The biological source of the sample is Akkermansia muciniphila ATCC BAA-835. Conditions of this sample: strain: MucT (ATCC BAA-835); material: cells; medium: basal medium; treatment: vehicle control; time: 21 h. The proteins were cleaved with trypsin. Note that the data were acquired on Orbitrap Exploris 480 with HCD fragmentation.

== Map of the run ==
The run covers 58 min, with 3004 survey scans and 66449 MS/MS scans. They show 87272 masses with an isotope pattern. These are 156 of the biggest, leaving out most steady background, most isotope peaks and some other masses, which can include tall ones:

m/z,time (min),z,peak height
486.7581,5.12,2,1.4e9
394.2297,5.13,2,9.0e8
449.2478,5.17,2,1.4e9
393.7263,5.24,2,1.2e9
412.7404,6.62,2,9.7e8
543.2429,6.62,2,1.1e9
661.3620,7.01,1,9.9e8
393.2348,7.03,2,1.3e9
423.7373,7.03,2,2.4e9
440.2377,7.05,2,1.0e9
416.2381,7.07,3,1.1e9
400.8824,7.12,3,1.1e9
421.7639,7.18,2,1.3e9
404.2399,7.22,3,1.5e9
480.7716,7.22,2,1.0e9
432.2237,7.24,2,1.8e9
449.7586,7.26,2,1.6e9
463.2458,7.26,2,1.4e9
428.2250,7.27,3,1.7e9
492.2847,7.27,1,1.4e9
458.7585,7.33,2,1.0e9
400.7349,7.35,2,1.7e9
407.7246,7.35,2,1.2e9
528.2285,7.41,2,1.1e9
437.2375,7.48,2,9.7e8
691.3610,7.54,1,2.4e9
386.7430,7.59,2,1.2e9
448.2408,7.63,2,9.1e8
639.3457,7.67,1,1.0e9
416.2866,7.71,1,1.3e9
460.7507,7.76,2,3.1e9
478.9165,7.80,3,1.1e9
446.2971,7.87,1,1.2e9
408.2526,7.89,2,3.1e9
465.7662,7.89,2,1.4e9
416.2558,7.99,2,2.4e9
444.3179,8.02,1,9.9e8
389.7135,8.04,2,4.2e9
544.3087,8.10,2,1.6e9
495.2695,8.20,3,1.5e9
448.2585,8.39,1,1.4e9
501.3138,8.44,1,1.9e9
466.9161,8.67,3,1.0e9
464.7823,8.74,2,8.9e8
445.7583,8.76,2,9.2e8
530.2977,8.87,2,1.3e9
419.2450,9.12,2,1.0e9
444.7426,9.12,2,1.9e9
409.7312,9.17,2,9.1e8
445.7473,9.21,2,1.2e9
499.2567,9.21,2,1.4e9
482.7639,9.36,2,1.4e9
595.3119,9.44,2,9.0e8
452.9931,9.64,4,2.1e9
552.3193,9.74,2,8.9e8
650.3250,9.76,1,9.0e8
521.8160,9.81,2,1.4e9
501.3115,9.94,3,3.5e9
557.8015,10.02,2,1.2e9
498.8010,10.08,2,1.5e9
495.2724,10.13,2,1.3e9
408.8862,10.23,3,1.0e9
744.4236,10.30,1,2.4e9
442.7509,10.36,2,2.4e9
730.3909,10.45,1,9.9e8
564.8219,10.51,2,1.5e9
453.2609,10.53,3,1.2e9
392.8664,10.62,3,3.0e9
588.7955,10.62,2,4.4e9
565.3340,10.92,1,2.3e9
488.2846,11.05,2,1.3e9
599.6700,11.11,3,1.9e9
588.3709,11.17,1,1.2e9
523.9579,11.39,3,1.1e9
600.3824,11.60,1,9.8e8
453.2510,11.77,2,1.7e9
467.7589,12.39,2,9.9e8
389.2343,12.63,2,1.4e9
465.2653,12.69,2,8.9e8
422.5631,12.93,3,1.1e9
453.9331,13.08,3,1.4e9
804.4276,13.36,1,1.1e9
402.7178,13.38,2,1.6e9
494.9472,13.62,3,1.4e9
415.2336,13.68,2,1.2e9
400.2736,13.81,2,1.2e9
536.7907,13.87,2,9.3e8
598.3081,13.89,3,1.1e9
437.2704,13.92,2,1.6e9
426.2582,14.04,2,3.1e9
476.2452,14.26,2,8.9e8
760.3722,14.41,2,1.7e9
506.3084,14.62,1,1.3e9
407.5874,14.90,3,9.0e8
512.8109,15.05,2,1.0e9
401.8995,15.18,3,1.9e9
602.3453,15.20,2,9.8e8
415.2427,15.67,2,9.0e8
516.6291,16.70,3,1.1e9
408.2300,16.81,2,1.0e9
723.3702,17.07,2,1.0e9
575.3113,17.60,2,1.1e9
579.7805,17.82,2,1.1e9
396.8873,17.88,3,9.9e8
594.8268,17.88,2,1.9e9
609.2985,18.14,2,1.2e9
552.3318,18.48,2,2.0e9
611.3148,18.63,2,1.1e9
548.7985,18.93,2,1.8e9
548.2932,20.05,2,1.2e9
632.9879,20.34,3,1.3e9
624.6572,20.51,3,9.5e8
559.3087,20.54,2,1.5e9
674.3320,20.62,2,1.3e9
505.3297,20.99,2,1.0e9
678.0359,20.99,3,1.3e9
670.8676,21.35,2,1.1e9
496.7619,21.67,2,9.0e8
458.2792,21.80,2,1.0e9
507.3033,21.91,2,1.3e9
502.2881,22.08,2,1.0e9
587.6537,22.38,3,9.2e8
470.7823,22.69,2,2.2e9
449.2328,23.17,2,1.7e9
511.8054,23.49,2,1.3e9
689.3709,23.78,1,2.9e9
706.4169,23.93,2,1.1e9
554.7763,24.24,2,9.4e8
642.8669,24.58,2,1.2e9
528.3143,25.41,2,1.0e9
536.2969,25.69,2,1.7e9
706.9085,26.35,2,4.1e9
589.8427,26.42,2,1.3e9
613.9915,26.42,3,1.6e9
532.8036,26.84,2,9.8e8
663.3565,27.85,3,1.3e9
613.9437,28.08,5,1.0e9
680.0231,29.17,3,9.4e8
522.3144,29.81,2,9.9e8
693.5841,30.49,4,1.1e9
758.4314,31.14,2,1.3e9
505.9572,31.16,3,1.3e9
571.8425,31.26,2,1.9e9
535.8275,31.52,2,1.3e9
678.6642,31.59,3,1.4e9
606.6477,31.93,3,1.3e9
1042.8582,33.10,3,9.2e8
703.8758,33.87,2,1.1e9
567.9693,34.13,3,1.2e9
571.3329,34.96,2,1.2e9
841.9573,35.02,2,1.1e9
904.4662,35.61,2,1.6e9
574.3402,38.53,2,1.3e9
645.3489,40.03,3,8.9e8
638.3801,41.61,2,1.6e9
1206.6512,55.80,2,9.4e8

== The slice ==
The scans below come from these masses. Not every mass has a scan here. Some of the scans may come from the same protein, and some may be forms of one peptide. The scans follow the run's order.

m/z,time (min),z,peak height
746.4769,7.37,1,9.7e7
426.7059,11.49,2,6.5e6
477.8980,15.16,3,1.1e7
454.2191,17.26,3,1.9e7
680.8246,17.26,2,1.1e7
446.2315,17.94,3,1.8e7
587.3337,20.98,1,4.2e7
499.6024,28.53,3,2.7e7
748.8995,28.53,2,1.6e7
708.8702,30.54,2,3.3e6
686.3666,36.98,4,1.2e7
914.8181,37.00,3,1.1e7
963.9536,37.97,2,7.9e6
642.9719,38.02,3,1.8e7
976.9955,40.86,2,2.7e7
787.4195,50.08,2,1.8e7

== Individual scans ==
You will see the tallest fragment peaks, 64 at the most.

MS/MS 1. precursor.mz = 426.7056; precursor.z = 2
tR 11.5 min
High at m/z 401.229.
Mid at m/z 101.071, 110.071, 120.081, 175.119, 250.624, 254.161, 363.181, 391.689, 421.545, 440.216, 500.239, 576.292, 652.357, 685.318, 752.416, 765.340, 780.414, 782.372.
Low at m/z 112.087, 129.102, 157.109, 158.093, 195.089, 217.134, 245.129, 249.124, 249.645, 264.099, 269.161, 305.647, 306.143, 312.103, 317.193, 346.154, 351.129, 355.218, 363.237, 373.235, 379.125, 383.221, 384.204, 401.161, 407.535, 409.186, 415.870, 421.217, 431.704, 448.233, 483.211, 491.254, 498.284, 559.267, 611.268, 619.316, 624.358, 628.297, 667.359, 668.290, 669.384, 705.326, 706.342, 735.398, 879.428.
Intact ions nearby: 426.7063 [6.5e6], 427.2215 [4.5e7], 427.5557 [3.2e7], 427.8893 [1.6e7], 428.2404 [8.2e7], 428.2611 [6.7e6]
First choice: FEQMAAR, probability 0.90
Protein: Alanine racemase (Amuc_2011, B2UP50)
Assignments: 175.12 -> y1; 317.19 -> y3; 448.23 -> y4; 576.29 -> y5; 157.11 -> y1-H2O; 158.09 -> y1-NH3; 559.27 -> y5-NH3; 249.12 -> a2; 101.07 -> Q immonium; 112.09 -> R-NH3 immonium; 120.08 -> F immonium
Probably mixed in: RPFPPGQHGMR, 3+, precursor 427.22. Ions: 254.16 -> b2; 363.18 -> y3; 401.23 -> b3; 498.28 -> b4; 500.24 -> y4; 628.30 -> y5; 652.36 -> b6; 685.32 -> y6; 780.41 -> b7; 782.37 -> y7; 879.43 -> y8

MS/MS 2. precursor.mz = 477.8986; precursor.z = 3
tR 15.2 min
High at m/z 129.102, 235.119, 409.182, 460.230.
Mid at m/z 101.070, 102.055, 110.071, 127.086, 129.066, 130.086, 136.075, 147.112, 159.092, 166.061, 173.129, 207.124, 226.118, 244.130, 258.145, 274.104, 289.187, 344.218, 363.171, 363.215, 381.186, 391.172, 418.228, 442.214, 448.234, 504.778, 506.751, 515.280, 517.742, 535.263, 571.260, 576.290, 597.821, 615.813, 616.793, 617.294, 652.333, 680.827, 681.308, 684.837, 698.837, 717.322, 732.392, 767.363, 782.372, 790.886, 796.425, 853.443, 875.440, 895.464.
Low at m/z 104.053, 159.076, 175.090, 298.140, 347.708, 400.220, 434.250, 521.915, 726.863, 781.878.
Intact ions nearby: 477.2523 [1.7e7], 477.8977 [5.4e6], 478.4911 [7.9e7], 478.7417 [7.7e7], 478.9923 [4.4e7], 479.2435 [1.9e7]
First choice: AGAYGHGLEQVC(+71.04)R, probability 0.70
Protein: Alanine racemase (Amuc_2011, B2UP50), if the peptide is right
Assignments: 448.23 -> y3; 576.29 -> y4; 875.44 -> y7; 506.75 -> y8^2+; 535.26 -> y9^2+; 616.79 -> y10^2+; 680.83 -> y12^2+; 129.07 -> b2; 363.17 -> b4; 101.07 -> a2; 102.06 -> E immonium; 110.07 -> H immonium; 136.08 -> Y immonium; 617.29 -> y10^2+ isotope

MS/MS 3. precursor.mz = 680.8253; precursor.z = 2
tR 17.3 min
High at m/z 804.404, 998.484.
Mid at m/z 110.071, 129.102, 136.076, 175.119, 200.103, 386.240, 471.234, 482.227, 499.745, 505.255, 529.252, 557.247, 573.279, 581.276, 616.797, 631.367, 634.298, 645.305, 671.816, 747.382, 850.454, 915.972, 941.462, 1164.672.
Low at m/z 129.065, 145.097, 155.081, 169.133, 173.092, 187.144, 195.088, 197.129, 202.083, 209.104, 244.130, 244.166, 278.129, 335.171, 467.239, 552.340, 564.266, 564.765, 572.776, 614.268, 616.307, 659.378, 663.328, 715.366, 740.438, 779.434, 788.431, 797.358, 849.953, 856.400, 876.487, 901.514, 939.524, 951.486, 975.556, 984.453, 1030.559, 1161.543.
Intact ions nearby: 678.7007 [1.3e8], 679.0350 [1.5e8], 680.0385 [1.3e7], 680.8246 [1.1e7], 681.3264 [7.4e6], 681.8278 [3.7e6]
First choice: AGAYGHGLEQVCR, probability 0.99
Protein: Alanine racemase (Amuc_2011, B2UP50)
Assignments: 175.12 -> y1; 278.13 -> y2; 505.26 -> y4; 634.30 -> y5; 747.38 -> y6; 804.40 -> y7; 941.46 -> y8; 471.23 -> y8^2+; 998.48 -> y9; 499.75 -> y9^2+; 1161.54 -> y10; 581.28 -> y10^2+; 616.80 -> y11^2+; 645.31 -> y12^2+; 129.07 -> b2; 200.10 -> b3; 557.25 -> b6; 614.27 -> b7; 856.40 -> b9; 984.45 -> b10; 529.25 -> a6; 671.82 -> prec-H2O^2+; 195.09 -> GH internal; 110.07 -> H immonium; 136.08 -> Y immonium

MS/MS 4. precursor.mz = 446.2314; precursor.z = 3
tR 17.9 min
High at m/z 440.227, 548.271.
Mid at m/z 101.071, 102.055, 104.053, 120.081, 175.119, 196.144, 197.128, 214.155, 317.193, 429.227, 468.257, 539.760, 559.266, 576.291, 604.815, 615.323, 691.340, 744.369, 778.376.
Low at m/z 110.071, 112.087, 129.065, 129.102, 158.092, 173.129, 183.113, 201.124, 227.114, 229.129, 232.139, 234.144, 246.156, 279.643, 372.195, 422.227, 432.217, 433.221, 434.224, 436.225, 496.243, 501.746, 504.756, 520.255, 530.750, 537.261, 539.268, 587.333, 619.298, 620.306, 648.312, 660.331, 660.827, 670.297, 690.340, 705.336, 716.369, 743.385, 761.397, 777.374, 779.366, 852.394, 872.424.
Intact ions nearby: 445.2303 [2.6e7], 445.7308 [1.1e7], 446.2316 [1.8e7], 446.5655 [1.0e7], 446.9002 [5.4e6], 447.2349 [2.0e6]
Against scan 1, the neutral mass is about 484.28 Da heavier. Recurring here: that scan's y1, y3 and y5.
First choice: QISRFEQMAAR, probability 0.99
Protein: Alanine racemase (Amuc_2011, B2UP50)
Assignments: 175.12 -> y1; 246.16 -> y2; 317.19 -> y3; 576.29 -> y5; 705.34 -> y6; 504.76 -> y8^2+; 548.27 -> y9^2+; 604.82 -> y10^2+; 761.40 -> b6; 158.09 -> y1-NH3; 229.13 -> y2-NH3; 559.27 -> y5-NH3; 496.24 -> y8-NH3^2+; 539.27 -> y9-H2O^2+; 539.76 -> y9-NH3^2+; 468.26 -> b4-NH3; 615.32 -> b5-NH3; 743.39 -> b6-H2O; 744.37 -> b6-NH3; 372.20 -> b6-H2O^2+; 872.42 -> b7-NH3; 436.23 -> b7-H2O^2+; 501.75 -> b8-H2O^2+; 537.26 -> b9-H2O^2+; 101.07 -> a1; 214.16 -> a2; 440.23 -> prec-H2O^3+; 173.13 -> IS-CO internal; 183.11 -> IS-H2O internal; 201.12 -> IS internal; 433.22 -> RFE internal; 520.26 -> SRFE internal; 102.06 -> E immonium; 104.05 -> M immonium; 112.09 -> R-NH3 immonium; 120.08 -> F immonium

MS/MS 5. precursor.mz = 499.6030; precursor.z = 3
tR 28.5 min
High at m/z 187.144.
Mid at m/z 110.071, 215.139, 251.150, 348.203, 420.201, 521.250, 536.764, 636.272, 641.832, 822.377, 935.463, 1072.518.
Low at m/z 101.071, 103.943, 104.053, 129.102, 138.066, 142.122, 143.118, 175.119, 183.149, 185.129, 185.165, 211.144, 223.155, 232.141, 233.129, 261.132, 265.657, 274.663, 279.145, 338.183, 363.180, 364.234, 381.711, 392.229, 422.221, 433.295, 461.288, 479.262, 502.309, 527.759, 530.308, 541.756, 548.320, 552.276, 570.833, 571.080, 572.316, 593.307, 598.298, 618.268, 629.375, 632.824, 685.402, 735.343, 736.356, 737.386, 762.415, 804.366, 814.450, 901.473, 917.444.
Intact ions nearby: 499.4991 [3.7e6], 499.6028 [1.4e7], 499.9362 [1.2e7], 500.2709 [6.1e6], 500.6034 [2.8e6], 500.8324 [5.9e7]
First choice: TLPIHLSVDTGMGR, probability 0.75; alternatively TLPIHISVDTGMGR, probability 0.20
Leucine and isoleucine cannot be told apart here.
Protein: Alanine racemase (Amuc_2011, B2UP50)
Assignments (first sequence): 175.12 -> y1; 232.14 -> y2; 363.18 -> y3; 420.20 -> y4; 521.25 -> y5; 261.13 -> y5^2+; 636.27 -> y6; 735.34 -> y7; 822.38 -> y8; 935.46 -> y9; 1072.52 -> y10; 536.76 -> y10^2+; 593.31 -> y11^2+; 641.83 -> y12^2+; 215.14 -> b2; 618.27 -> y6-H2O; 804.37 -> y8-H2O; 917.44 -> y9-H2O; 527.76 -> y10-H2O^2+; 632.82 -> y12-H2O^2+; 187.14 -> a2; 183.15 -> LP-CO internal; 211.14 -> LP internal; 223.16 -> IH-CO internal; 251.15 -> IH internal; 338.18 -> HLS internal; 348.20 -> PIH internal; 364.23 -> IHL internal; 461.29 -> LPIH internal; 548.32 -> PIHLS internal; 104.05 -> M immonium; 110.07 -> H immonium

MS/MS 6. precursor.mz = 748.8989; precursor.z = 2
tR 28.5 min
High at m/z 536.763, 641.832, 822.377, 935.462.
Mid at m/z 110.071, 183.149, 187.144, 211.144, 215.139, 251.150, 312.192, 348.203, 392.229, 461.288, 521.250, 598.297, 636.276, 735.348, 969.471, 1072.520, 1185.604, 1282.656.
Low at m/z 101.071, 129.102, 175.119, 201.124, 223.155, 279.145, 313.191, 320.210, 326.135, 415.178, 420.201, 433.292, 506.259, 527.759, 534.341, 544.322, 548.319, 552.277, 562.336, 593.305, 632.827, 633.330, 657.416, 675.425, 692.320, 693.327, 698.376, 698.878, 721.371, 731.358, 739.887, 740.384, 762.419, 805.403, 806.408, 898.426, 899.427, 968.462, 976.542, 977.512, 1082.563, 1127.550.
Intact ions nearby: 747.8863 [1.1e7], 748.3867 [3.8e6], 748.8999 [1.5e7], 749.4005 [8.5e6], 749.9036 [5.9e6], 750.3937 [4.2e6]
First choice: TLPIHLSVDTGMGR, probability 0.75; alternatively TLPIHISVDTGMGR, probability 0.20
Leucine and isoleucine cannot be told apart here.
Protein: Alanine racemase (Amuc_2011, B2UP50)
Assignments (first sequence): 175.12 -> y1; 420.20 -> y4; 521.25 -> y5; 636.28 -> y6; 735.35 -> y7; 822.38 -> y8; 935.46 -> y9; 1072.52 -> y10; 536.76 -> y10^2+; 1185.60 -> y11; 593.31 -> y11^2+; 1282.66 -> y12; 641.83 -> y12^2+; 698.38 -> y13^2+; 215.14 -> b2; 312.19 -> b3; 562.34 -> b5; 675.43 -> b6; 976.54 -> b9; 633.33 -> b12^2+; 527.76 -> y10-H2O^2+; 632.83 -> y12-H2O^2+; 544.32 -> b5-H2O; 187.14 -> a2; 534.34 -> a5; 739.89 -> prec-H2O^2+; 740.38 -> prec-NH3^2+; 183.15 -> LP-CO internal; 201.12 -> LS internal; 211.14 -> LP internal; 223.16 -> IH-CO internal; 251.15 -> IH internal; 348.20 -> PIH internal; 461.29 -> LPIH internal; 548.32 -> PIHLS internal; 110.07 -> H immonium; 698.88 -> y13^2+ isotope

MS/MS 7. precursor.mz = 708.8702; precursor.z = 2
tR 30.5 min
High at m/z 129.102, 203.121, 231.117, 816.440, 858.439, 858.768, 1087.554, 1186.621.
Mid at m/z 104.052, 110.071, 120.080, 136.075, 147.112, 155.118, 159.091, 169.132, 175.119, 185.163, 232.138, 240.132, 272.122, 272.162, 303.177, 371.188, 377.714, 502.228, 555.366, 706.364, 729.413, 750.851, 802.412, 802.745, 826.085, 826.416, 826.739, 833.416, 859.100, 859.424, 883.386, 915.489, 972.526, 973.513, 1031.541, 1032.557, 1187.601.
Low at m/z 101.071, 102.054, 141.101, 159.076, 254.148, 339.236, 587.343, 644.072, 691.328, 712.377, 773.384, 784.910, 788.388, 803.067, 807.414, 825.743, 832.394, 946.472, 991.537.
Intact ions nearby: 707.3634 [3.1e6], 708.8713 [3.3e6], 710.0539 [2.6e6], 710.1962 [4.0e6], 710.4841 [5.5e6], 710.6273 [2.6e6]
First choice: VMVDGVSC(+71.04)PLLGR, probability 0.90
Protein: Alanine racemase (Amuc_2011, B2UP50)
Assignments: 175.12 -> y1; 232.14 -> y2; 555.37 -> y5; 729.41 -> y6; 816.44 -> y7; 972.53 -> y9; 1087.55 -> y10; 1186.62 -> y11; 231.12 -> b2; 502.23 -> b5; 712.38 -> y6-NH3; 203.12 -> a2; 272.12 -> VDG internal; 104.05 -> M immonium

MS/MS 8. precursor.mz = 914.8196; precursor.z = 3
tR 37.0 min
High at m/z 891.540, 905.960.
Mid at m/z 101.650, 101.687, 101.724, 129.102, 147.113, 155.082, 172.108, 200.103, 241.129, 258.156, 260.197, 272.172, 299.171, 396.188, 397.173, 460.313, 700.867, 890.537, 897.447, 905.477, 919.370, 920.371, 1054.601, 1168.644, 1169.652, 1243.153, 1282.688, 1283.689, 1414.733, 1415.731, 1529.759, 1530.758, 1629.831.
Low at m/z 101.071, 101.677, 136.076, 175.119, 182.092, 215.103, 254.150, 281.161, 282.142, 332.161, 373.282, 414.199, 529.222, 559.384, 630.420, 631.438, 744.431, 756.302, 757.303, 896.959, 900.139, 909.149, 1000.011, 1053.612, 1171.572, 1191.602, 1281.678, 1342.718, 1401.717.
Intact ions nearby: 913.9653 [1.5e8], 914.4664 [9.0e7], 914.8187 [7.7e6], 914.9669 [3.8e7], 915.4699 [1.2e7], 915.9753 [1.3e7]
First choice: TRPYILGPAFPEEREEIVLNGWR, probability 0.90
Protein: Alanine racemase (Amuc_2011, B2UP50)
Assignments: 175.12 -> y1; 700.87 -> y11^2+; 1529.76 -> y12; 1243.15 -> y21^2+; 258.16 -> b2; 744.43 -> b6; 1342.72 -> b12; 1000.01 -> b17^2+; 241.13 -> b2-NH3; 909.15 -> prec-NH3^3+; 136.08 -> Y immonium; 1530.76 -> y12 isotope
Probably mixed in: QAVDMNNYPYAVSLLK, 2+, precursor 913.46. Ions: 147.11 -> y1; 200.10 -> b2; 260.20 -> y2; 299.17 -> b3; 373.28 -> y3; 414.20 -> b4; 460.31 -> y4; 559.38 -> y5; 630.42 -> y6; 890.54 -> y8; 1281.68 -> y11

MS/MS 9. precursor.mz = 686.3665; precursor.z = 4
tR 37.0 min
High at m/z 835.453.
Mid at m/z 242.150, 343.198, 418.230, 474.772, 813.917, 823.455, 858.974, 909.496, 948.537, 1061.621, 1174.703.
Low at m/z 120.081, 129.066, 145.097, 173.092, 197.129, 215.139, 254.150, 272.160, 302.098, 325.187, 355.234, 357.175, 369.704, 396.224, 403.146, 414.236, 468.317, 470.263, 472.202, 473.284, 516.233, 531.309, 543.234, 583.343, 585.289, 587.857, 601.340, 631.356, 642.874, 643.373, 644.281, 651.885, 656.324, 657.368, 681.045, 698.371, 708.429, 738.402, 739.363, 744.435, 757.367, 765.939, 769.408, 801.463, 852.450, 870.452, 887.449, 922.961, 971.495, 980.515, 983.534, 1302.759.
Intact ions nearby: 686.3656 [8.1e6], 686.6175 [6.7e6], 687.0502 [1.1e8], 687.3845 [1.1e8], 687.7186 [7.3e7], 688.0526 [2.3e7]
First choice: TRPYILGPAFPEEREEIVLNGWR, probability 0.90
Protein: Alanine racemase (Amuc_2011, B2UP50)
Assignments: 813.92 -> y13^2+; 887.45 -> y14^2+; 922.96 -> y15^2+; 971.50 -> y16^2+; 631.36 -> b5; 744.44 -> b6; 801.46 -> b7; 870.45 -> b15-NH3^2+; 120.08 -> F immonium

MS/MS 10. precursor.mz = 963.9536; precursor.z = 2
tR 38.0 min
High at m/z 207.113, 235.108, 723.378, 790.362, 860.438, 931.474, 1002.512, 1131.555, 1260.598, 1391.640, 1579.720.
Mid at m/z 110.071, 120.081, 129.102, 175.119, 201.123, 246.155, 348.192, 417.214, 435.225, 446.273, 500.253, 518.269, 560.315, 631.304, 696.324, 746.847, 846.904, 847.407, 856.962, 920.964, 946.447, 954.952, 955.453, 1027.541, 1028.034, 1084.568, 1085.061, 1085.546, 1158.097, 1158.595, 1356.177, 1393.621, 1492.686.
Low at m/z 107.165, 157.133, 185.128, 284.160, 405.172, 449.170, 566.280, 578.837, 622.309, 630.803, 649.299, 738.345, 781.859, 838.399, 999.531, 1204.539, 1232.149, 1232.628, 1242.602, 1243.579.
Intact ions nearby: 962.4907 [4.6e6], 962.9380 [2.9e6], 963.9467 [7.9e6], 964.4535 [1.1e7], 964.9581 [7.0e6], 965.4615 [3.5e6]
First choice: SFISTMEEAAHYNSLAR, probability 0.99
Protein: Alanine racemase (Amuc_2011, B2UP50)
Assignments: 175.12 -> y1; 246.16 -> y2; 446.27 -> y4; 560.32 -> y5; 723.38 -> y6; 860.44 -> y7; 931.47 -> y8; 1002.51 -> y9; 1131.56 -> y10; 566.28 -> y10^2+; 1260.60 -> y11; 630.80 -> y11^2+; 1391.64 -> y12; 696.32 -> y12^2+; 1492.69 -> y13; 746.85 -> y13^2+; 1579.72 -> y14; 790.36 -> y14^2+; 846.90 -> y15^2+; 235.11 -> b2; 348.19 -> b3; 435.23 -> b4; 1204.54 -> b11; 1243.58 -> y11-NH3; 838.40 -> y15-NH3^2+; 417.21 -> b4-H2O; 649.30 -> b6-H2O; 207.11 -> a2; 954.95 -> prec-H2O^2+; 157.13 -> LA-CO internal; 185.13 -> LA internal; 201.12 -> IS internal; 449.17 -> STME internal; 110.07 -> H immonium; 120.08 -> F immonium; 847.41 -> y15^2+ isotope

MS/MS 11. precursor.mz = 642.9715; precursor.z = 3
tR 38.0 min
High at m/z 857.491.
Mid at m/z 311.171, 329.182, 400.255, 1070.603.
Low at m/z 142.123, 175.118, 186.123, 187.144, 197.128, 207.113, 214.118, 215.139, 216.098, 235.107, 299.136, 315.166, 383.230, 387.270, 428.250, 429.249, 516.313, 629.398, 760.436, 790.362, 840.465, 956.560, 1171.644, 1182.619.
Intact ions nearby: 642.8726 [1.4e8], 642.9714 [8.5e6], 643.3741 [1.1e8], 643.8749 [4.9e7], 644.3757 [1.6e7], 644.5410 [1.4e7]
The same neutral mass as scan 10, in a different charge state and at about the same time. Shared peaks include that scan's b2, y1 and y14^2+.
First choice: SFISTMEEAAHYNSLAR, probability 0.60
Protein: Alanine racemase (Amuc_2011, B2UP50), if the peptide is right
Assignments: 175.12 -> y1; 790.36 -> y14^2+; 235.11 -> b2; 429.25 -> y4-NH3; 207.11 -> a2
Probably mixed in: LTNVPMLEVLR, 2+, precursor 642.87. Ions: 215.14 -> b2; 329.18 -> b3; 387.27 -> y3; 428.25 -> b4; 516.31 -> y4; 629.40 -> y5; 760.44 -> y6; 857.49 -> y7; 956.56 -> y8; 1070.60 -> y9; 1171.64 -> y10

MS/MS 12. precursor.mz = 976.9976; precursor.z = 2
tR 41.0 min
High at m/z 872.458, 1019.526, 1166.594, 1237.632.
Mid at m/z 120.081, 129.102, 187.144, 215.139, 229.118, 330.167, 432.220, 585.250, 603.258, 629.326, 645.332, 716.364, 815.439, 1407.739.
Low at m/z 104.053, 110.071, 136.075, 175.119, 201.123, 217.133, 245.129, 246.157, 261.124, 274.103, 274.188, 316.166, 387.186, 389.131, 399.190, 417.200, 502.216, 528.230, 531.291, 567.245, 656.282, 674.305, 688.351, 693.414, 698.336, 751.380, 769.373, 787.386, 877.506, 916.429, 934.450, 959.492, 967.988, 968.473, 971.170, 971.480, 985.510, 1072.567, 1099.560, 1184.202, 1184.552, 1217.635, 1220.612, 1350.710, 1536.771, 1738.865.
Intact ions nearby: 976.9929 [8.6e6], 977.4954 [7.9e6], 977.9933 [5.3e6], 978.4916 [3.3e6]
First choice: TLDSEGIAFFGVANVGEAR, probability 0.90
Protein: Alanine racemase (Amuc_2011, B2UP50)
Assignments: 175.12 -> y1; 246.16 -> y2; 432.22 -> y4; 531.29 -> y5; 645.33 -> y6; 716.36 -> y7; 815.44 -> y8; 872.46 -> y9; 1019.53 -> y10; 1166.59 -> y11; 1350.71 -> y13; 1407.74 -> y14; 1536.77 -> y15; 215.14 -> b2; 330.17 -> b3; 417.20 -> b4; 603.26 -> b6; 787.39 -> b8; 934.45 -> b9; 1220.61 -> y12-NH3; 399.19 -> b4-H2O; 528.23 -> b5-H2O; 585.25 -> b6-H2O; 698.34 -> b7-H2O; 769.37 -> b8-H2O; 187.14 -> a2; 967.99 -> prec-H2O^2+; 968.47 -> prec-NH3^2+; 201.12 -> LD-CO internal; 229.12 -> LD internal; 274.10 -> SEG internal; 387.19 -> SEGI internal; 389.13 -> DSEG internal; 120.08 -> F immonium

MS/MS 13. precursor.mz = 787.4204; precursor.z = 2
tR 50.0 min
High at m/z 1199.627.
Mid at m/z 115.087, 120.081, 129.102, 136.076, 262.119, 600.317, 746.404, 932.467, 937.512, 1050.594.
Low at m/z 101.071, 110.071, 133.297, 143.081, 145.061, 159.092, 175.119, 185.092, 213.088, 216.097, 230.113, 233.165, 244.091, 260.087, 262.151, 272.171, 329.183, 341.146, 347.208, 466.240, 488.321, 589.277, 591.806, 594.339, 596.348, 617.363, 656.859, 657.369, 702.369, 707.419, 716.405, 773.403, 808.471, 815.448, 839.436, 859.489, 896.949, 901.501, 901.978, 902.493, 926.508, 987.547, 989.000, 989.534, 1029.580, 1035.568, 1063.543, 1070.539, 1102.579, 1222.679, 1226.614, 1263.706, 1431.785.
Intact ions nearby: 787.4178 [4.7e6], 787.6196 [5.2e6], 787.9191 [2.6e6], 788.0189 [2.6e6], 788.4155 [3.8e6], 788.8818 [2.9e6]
First choice: GGFLPDQLEELLSR, probability 0.90
Protein: Alanine racemase (Amuc_2011, B2UP50)
Assignments: 175.12 -> y1; 262.15 -> y2; 488.32 -> y4; 617.36 -> y5; 746.40 -> y6; 859.49 -> y7; 987.55 -> y8; 1102.58 -> y9; 1199.63 -> y10; 600.32 -> y10^2+; 656.86 -> y11^2+; 262.12 -> b3; 591.81 -> y10-NH3^2+; 185.09 -> PD-CO internal; 213.09 -> PD internal; 216.10 -> DQ-CO internal; 244.09 -> DQ internal; 341.15 -> PDQ internal; 101.07 -> Q immonium; 120.08 -> F immonium

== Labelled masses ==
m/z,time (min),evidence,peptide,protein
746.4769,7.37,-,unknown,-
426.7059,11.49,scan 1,FEQMAAR,Alanine racemase (B2UP50)
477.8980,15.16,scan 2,AGAYGHGLEQVC(+71.04)R (uncertain),"Alanine racemase (B2UP50), if the peptide is right"
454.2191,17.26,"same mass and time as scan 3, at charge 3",AGAYGHGLEQVCR,Alanine racemase (B2UP50)
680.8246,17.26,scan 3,AGAYGHGLEQVCR,Alanine racemase (B2UP50)
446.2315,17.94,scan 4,QISRFEQMAAR,Alanine racemase (B2UP50)
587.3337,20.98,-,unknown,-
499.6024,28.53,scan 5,TLPIHLSVDTGMGR (I or L uncertain),Alanine racemase (B2UP50)
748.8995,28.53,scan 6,TLPIHLSVDTGMGR (I or L uncertain),Alanine racemase (B2UP50)
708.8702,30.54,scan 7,VMVDGVSC(+71.04)PLLGR,Alanine racemase (B2UP50)
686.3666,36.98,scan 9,TRPYILGPAFPEEREEIVLNGWR,Alanine racemase (B2UP50)
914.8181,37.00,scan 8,TRPYILGPAFPEEREEIVLNGWR,Alanine racemase (B2UP50)
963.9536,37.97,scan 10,SFISTMEEAAHYNSLAR,Alanine racemase (B2UP50)
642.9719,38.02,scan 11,SFISTMEEAAHYNSLAR (uncertain),"Alanine racemase (B2UP50), if the peptide is right"
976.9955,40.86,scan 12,TLDSEGIAFFGVANVGEAR,Alanine racemase (B2UP50)
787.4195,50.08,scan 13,GGFLPDQLEELLSR,Alanine racemase (B2UP50)

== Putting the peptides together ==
- Scans 1, 3, 4, 5, 6, 7, 8, 9, 10, 12 and 13: 9 peptides of Alanine racemase (Amuc_2011, B2UP50). These scans cover residues 40-71, 80-119, 124-151, 180-190 and 297-309 of its 368 residues. Scans 2 and 11 may belong here too.